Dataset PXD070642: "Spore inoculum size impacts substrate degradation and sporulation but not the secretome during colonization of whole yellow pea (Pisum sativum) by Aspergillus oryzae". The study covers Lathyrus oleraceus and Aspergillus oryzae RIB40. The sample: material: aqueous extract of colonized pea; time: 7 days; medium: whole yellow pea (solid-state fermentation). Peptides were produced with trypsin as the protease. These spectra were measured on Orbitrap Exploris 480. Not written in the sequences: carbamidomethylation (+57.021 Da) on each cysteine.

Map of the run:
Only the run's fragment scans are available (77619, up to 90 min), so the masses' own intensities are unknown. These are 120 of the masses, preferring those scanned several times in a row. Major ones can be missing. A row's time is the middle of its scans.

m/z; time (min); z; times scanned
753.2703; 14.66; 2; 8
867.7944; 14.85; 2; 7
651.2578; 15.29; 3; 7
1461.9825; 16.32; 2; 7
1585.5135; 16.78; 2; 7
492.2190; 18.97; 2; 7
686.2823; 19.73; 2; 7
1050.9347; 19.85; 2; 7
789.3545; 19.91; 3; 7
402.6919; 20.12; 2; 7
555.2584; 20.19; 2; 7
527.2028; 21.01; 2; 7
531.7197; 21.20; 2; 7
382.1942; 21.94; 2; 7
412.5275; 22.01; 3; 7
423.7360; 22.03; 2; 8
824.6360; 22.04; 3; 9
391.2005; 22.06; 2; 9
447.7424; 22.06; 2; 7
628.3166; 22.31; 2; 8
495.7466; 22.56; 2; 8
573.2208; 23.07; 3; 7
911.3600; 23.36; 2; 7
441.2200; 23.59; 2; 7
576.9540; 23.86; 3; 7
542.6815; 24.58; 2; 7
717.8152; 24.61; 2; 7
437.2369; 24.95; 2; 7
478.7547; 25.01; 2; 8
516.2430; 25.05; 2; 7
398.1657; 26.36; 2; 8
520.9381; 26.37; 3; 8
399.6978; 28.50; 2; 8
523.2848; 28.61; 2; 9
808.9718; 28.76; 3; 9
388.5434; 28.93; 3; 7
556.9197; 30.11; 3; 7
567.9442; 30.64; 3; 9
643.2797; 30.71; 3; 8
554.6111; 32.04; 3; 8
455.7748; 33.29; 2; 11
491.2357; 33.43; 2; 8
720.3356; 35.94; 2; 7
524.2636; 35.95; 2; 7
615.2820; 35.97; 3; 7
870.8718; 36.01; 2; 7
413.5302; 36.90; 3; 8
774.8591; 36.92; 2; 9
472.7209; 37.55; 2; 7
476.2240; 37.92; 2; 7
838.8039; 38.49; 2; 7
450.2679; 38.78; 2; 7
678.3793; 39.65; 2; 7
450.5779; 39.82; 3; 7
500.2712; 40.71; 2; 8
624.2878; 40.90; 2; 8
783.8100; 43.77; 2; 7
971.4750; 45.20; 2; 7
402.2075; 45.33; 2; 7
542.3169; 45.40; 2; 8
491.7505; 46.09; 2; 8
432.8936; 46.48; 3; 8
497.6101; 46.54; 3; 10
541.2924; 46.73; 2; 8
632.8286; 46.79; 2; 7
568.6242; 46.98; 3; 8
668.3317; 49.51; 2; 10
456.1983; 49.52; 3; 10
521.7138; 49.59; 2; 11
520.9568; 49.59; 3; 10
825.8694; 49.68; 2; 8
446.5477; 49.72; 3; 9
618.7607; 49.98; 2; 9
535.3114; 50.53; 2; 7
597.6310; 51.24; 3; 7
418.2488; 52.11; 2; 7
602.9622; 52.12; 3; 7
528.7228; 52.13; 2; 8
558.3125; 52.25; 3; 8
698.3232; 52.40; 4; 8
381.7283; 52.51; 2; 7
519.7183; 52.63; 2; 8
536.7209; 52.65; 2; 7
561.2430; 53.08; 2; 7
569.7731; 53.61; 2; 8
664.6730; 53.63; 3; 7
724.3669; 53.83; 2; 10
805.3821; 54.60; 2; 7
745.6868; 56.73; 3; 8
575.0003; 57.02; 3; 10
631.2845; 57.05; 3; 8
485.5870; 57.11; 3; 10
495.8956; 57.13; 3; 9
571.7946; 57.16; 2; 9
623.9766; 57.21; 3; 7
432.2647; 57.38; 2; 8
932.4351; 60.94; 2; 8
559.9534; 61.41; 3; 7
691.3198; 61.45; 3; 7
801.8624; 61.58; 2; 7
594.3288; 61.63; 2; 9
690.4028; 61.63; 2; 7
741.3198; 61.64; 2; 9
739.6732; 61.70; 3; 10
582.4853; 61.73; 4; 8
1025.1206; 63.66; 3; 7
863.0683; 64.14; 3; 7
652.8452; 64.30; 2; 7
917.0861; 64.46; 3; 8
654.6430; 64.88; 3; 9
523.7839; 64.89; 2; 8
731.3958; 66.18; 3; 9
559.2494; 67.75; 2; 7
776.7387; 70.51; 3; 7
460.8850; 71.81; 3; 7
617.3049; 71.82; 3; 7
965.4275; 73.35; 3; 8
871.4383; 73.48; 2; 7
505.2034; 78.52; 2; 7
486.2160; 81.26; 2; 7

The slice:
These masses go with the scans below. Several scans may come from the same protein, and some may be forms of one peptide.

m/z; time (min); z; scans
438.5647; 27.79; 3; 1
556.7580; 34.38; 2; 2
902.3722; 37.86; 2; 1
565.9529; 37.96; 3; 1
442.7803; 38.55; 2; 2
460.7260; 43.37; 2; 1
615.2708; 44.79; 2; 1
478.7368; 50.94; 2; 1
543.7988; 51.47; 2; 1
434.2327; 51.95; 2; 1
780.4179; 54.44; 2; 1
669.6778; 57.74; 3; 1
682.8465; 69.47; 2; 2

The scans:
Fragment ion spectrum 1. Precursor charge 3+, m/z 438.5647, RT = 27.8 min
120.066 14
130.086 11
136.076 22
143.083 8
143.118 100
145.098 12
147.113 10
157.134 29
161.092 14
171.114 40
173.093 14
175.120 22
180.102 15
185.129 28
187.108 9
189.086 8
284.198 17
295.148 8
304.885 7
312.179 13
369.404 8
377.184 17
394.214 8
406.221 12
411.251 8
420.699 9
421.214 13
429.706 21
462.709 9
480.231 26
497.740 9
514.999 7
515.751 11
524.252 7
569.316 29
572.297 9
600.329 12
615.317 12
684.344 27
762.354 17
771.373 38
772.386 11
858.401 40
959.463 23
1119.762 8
Possible identities:
- GILATSSDGTVHR (prob. 99%)
From: DNA, SC005 (AO090005000326, Q2USR2)
Annotation: 143.12 is a2; 145.10 is int(AT-CO); 157.13 is int(LA-CO); 161.09 is int(TS-CO); 171.11 is b2; 173.09 is int(AT); 175.12 is y1; 185.13 is int(LA); 189.09 is int(TS); 284.20 is b3; 295.15 is y2-NH3; 312.18 is y2; 377.18 is y7-H2O^2; 394.21 is y3-NH3; 411.25 is y3; 420.70 is y8-H2O^2; 429.71 is y8^2; 480.23 is y9^2; 515.75 is y10^2; 569.32 is y5; 572.30 is y11^2; 684.34 is y6; 771.37 is y7; 858.40 is y8; 959.46 is y9

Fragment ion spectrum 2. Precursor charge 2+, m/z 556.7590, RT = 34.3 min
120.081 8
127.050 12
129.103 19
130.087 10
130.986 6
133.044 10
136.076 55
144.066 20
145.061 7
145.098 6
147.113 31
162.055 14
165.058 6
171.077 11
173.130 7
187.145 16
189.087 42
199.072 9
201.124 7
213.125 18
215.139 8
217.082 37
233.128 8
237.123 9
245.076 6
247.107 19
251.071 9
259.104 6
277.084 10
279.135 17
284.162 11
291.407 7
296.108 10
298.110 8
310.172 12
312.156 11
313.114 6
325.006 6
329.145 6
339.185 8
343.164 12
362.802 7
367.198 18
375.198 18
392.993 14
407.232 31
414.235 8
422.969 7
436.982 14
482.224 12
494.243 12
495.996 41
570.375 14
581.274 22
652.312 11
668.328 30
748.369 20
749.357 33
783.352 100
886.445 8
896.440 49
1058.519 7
Possible identities:
- DTIDSVDGYK (prob. 99%)
From: DNA, SC005 (AO090005000326, Q2USR2)
Annotation: 129.10 is y1-H2O; 130.09 is y1-NH3; 136.08 is imm. Y; 147.11 is y1; 187.15 is int(TI-CO); 189.09 is a2; 199.07 is b2-H2O; 215.14 is int(TI); 217.08 is b2; 312.16 is b3-H2O; 367.20 is y3; 482.22 is y4; 668.33 is y6; 783.35 is y7; 896.44 is y8

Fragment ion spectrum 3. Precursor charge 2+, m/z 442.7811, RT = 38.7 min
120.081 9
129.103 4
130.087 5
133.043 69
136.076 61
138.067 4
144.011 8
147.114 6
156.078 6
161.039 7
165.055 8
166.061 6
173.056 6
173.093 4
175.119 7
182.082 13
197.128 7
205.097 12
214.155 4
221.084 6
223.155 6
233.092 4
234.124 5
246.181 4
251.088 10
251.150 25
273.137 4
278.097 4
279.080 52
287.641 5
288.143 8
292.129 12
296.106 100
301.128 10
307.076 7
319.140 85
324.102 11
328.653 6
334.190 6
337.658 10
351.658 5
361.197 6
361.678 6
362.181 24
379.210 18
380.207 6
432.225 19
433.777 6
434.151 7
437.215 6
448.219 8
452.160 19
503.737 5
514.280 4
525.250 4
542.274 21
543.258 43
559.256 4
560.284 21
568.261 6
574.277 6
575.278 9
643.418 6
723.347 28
Possible identities:
- QLANVIVK (prob. 30%)
- none of these (prob. 70%)
From: DNA, SC020 (AO090020000503, Q2U441), if the peptide is right
Annotation: 129.10 is y1-H2O; 130.09 is y1-NH3; 147.11 is y1; 214.16 is a2; 246.18 is y2; 433.78 is parent-H2O^2; 643.42 is y6

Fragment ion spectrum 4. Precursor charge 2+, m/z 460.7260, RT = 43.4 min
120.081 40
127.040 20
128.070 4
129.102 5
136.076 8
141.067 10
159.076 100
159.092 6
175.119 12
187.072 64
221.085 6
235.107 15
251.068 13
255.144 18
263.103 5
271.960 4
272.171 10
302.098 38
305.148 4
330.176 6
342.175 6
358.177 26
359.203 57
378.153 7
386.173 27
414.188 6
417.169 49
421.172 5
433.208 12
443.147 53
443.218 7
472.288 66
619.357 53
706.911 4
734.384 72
Possible identities:
- DADFLSPR (prob. 99%)
From: DNA, SC020 (AO090020000503, Q2U441)
Annotation: 120.08 is imm. F; 159.08 is a2; 175.12 is y1; 187.07 is b2; 235.11 is int(DF-CO); 255.14 is y2-NH3; 263.10 is int(DF); 272.17 is y2; 302.10 is b3; 342.18 is y3-NH3; 359.20 is y3; 472.29 is y4; 619.36 is y5; 734.38 is y6

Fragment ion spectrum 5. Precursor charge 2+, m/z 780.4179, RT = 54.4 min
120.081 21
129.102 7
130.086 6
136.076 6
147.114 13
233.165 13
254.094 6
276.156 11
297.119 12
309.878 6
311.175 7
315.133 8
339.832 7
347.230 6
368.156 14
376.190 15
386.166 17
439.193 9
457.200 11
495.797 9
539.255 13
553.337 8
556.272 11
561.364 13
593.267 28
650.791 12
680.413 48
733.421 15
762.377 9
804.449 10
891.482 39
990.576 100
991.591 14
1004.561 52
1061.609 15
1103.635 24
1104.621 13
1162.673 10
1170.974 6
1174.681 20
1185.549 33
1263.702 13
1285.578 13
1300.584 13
Possible identities:
- EANAAVLSAGDTLSIK (prob. 99%)
From: DNA, SC005 (AO090005000326, Q2USR2)
Annotation: 129.10 is y1-H2O; 130.09 is y1-NH3; 147.11 is y1; 297.12 is b3-H2O; 315.13 is b3; 347.23 is y3; 368.16 is b4-H2O; 386.17 is b4; 439.19 is b5-H2O; 457.20 is b5; 539.26 is b6-NH3; 556.27 is b6; 561.36 is y5; 733.42 is y7; 804.45 is y8; 891.48 is y9; 1004.56 is y10; 1103.64 is y11; 1174.68 is y12
Further peaks fit a co-eluting peptide: AILTTAPNVPPPITR, 2+, precursor 780.96. Ions: 680.41 is y6; 990.58 is y9; 1061.61 is y10; 1263.70 is y12

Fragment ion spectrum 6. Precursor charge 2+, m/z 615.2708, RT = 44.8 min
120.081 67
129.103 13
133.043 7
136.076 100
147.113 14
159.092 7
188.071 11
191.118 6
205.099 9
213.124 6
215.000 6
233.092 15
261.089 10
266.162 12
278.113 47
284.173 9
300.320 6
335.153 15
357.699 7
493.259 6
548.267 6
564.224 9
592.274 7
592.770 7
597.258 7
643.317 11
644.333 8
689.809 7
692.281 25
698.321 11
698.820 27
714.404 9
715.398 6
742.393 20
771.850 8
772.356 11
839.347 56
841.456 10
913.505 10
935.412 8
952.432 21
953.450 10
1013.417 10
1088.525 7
Possible identities:
- YNIFQNDCR (prob. 99%)
From: DNA, SC005 (AO090005000326, Q2USR2)
Annotation: 120.08 is imm. F; 133.04 is imm. C(cam); 136.08 is imm. Y; 261.09 is b2-NH3; 278.11 is b2; 335.15 is y2; 564.22 is y4; 692.28 is y5; 839.35 is y6; 935.41 is y7-NH3; 952.43 is y7

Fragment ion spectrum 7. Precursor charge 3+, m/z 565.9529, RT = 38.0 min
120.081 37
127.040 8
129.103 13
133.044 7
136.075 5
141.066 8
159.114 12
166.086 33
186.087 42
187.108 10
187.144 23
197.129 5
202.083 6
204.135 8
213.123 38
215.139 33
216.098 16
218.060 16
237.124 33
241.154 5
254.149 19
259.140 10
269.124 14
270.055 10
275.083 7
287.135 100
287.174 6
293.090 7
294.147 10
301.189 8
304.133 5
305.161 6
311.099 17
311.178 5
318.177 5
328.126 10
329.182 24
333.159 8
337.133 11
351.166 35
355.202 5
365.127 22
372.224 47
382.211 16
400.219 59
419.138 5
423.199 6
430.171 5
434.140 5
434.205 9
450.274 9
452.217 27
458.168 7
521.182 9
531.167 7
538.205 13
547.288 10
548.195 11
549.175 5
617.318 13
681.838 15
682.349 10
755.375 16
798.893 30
Possible identities:
- VSFEQRPNIGSYNGK (prob. 90%)
From: DNA, SC005 (AO090005000326, Q2USR2)
Annotation: 120.08 is imm. F; 129.10 is y1-H2O; 136.08 is imm. Y; 159.11 is a2; 187.11 is b2; 204.14 is y2; 318.18 is y3; 617.32 is y11^2; 681.84 is y12^2; 755.38 is y13^2; 798.89 is y14^2

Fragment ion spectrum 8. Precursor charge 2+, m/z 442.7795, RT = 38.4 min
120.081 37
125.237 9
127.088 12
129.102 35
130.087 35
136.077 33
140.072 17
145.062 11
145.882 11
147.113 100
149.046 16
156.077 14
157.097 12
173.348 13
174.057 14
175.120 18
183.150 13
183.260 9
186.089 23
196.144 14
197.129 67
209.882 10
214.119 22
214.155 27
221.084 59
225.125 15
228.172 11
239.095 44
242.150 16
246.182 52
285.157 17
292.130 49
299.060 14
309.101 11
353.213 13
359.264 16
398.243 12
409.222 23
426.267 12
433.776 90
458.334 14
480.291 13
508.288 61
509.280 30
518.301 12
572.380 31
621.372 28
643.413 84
Possible identities:
- QLANVIVK (prob. 95%)
From: DNA, SC020 (AO090020000503, Q2U441)
Annotation: 129.10 is y1-H2O; 130.09 is y1-NH3; 147.11 is y1; 186.09 is int(AN); 214.12 is int(NV); 214.16 is a2; 225.13 is b2-NH3; 228.17 is y2-H2O; 242.15 is b2; 246.18 is y2; 285.16 is int(ANV); 359.26 is y3; 398.24 is int(LANV); 409.22 is b4-H2O; 433.78 is parent-H2O^2; 458.33 is y4; 508.29 is b5-H2O; 572.38 is y5; 621.37 is b6-H2O; 643.41 is y6

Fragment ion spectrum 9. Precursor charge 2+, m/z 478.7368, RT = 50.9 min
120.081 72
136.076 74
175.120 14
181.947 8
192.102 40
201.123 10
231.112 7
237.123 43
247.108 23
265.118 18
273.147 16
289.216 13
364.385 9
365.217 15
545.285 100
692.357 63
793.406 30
Possible identities:
- YTFPLCR (prob. 80%)
- none of these (prob. 20%)
From: Defective in cullin neddylation protein (AO090102000112, Q2UB47), if the peptide is right
Annotation: 120.08 is imm. F; 136.08 is imm. Y; 175.12 is y1; 237.12 is a2; 247.11 is b2-H2O; 265.12 is b2; 273.15 is y4^2; 545.29 is y4; 692.36 is y5; 793.41 is y6

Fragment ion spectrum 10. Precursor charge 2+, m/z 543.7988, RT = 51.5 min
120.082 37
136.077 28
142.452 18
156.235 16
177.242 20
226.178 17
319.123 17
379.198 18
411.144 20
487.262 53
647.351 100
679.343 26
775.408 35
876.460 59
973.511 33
Possible identities:
- IPTQPDLFR (prob. 99%)
From: Defective in cullin neddylation protein (AO090102000112, Q2UB47)
Annotation: 120.08 is imm. F; 379.20 is y6-H2O^2; 487.26 is y8^2; 647.35 is y5; 775.41 is y6; 876.46 is y7; 973.51 is y8

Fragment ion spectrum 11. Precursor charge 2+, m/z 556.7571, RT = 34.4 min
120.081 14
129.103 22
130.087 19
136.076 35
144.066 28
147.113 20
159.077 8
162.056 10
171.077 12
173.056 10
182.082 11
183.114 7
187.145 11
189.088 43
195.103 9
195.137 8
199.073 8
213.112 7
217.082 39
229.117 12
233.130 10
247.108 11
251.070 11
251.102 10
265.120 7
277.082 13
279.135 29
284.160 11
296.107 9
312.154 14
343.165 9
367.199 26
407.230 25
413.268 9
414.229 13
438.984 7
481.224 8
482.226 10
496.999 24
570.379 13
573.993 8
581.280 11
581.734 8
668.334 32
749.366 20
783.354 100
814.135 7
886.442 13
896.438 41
The same precursor as scan 2 and at about the same time. The peaks in common include that scan's b2, y1, y3, y4, y7 and y8.
Possible identities:
- DTIDSVDGYK (prob. 99%)
From: DNA, SC005 (AO090005000326, Q2USR2)
Annotation: 129.10 is y1-H2O; 130.09 is y1-NH3; 136.08 is imm. Y; 147.11 is y1; 173.06 is int(DG); 189.09 is a2; 199.07 is b2-H2O; 217.08 is b2; 229.12 is int(ID); 312.15 is b3-H2O; 367.20 is y3; 482.23 is y4; 783.35 is y7; 896.44 is y8

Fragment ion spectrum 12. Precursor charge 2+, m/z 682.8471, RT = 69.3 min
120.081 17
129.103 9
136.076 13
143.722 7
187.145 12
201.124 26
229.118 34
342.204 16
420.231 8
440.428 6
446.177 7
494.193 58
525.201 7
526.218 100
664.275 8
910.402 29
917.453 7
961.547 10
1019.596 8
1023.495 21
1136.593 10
Possible identities:
- DLLINDNFCLK (prob. 90%)
From: DNA, SC020 (AO090020000503, Q2U441)
Annotation: 120.08 is imm. F; 129.10 is y1-H2O; 201.12 is a2; 229.12 is b2; 342.20 is b3; 420.23 is y3; 910.40 is y7; 1023.50 is y8; 1136.59 is y9

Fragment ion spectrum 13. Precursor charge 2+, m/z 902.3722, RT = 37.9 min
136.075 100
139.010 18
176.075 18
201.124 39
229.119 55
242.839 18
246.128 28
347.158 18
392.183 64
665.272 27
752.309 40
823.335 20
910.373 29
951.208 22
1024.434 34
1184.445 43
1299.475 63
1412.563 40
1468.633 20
Possible identities:
- DLYLDCNSASSDGDGSK (prob. 99%)
From: DNA, SC005 (AO090005000326, Q2USR2)
Annotation: 136.08 is imm. Y; 201.12 is a2; 229.12 is b2; 392.18 is b3; 665.27 is y7; 752.31 is y8; 823.34 is y9; 910.37 is y10; 1024.43 is y11; 1184.45 is y12; 1299.48 is y13; 1412.56 is y14

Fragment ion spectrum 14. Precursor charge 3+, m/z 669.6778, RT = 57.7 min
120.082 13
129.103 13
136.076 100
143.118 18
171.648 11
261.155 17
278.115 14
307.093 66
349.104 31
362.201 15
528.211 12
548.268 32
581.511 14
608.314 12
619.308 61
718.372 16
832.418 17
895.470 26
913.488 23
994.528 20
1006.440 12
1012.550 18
Possible identities:
- GLYIHDITVYNVAGETNK (prob. 90%)
From: DNA, SC005 (AO090005000326, Q2USR2)
Annotation: 129.10 is y1-H2O; 136.08 is imm. Y; 143.12 is a2; 261.16 is y2; 278.12 is int(YN); 362.20 is y3; 548.27 is y5; 619.31 is y6; 718.37 is y7; 832.42 is y8; 895.47 is b8-H2O; 913.49 is b8; 994.53 is b9-H2O; 1012.55 is b9

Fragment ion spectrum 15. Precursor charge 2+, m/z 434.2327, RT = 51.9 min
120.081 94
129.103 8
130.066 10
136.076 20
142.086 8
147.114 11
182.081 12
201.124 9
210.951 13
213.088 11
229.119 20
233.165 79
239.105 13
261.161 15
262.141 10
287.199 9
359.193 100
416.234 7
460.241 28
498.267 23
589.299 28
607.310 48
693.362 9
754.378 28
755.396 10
Possible identities:
- LFFTPDK (prob. 99%)
From: Defective in cullin neddylation protein (AO090102000112, Q2UB47)
Annotation: 120.08 is imm. F; 129.10 is y1-H2O; 147.11 is y1; 213.09 is int(PD); 233.17 is a2; 261.16 is b2; 262.14 is y2; 359.19 is y3; 460.24 is y4; 589.30 is y5-H2O; 607.31 is y5; 754.38 is y6

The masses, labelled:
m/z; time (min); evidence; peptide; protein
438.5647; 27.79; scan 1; GILATSSDGTVHR; DNA, SC005 (Q2USR2)
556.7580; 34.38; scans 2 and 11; DTIDSVDGYK; DNA, SC005 (Q2USR2)
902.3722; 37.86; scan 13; DLYLDCNSASSDGDGSK; DNA, SC005 (Q2USR2)
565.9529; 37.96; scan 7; VSFEQRPNIGSYNGK; DNA, SC005 (Q2USR2)
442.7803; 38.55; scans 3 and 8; QLANVIVK; DNA, SC020 (Q2U441)
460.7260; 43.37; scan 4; DADFLSPR; DNA, SC020 (Q2U441)
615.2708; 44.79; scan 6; YNIFQNDCR; DNA, SC005 (Q2USR2)
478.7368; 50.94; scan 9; YTFPLCR (uncertain); Defective in cullin neddylation protein (Q2UB47), if the peptide is right
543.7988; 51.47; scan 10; IPTQPDLFR; Defective in cullin neddylation protein (Q2UB47)
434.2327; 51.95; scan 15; LFFTPDK; Defective in cullin neddylation protein (Q2UB47)
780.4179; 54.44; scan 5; EANAAVLSAGDTLSIK; DNA, SC005 (Q2USR2)
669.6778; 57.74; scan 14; GLYIHDITVYNVAGETNK; DNA, SC005 (Q2USR2)
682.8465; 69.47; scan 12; DLLINDNFCLK; DNA, SC020 (Q2U441)

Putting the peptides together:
- Scans 1, 2, 5, 6, 7, 11, 13 and 14: 7 peptides of DNA, SC005 (AO090005000326, Q2USR2). These scans cover residues 27-43, 52-67, 137-167, 342-350, 436-445 and 472-486 of its 488 residues.
- Scans 4, 8 and 12: 3 peptides of DNA, SC020 (AO090020000503, Q2U441). These scans cover residues 4-22 and 28-35 of its 163 residues. Scan 3 may belong here too.
- Scans 10 and 15: 2 peptides of Defective in cullin neddylation protein (AO090102000112, Q2UB47). These scans cover residues 12-20 and 49-55 of its 135 residues. Scan 9 may belong here too.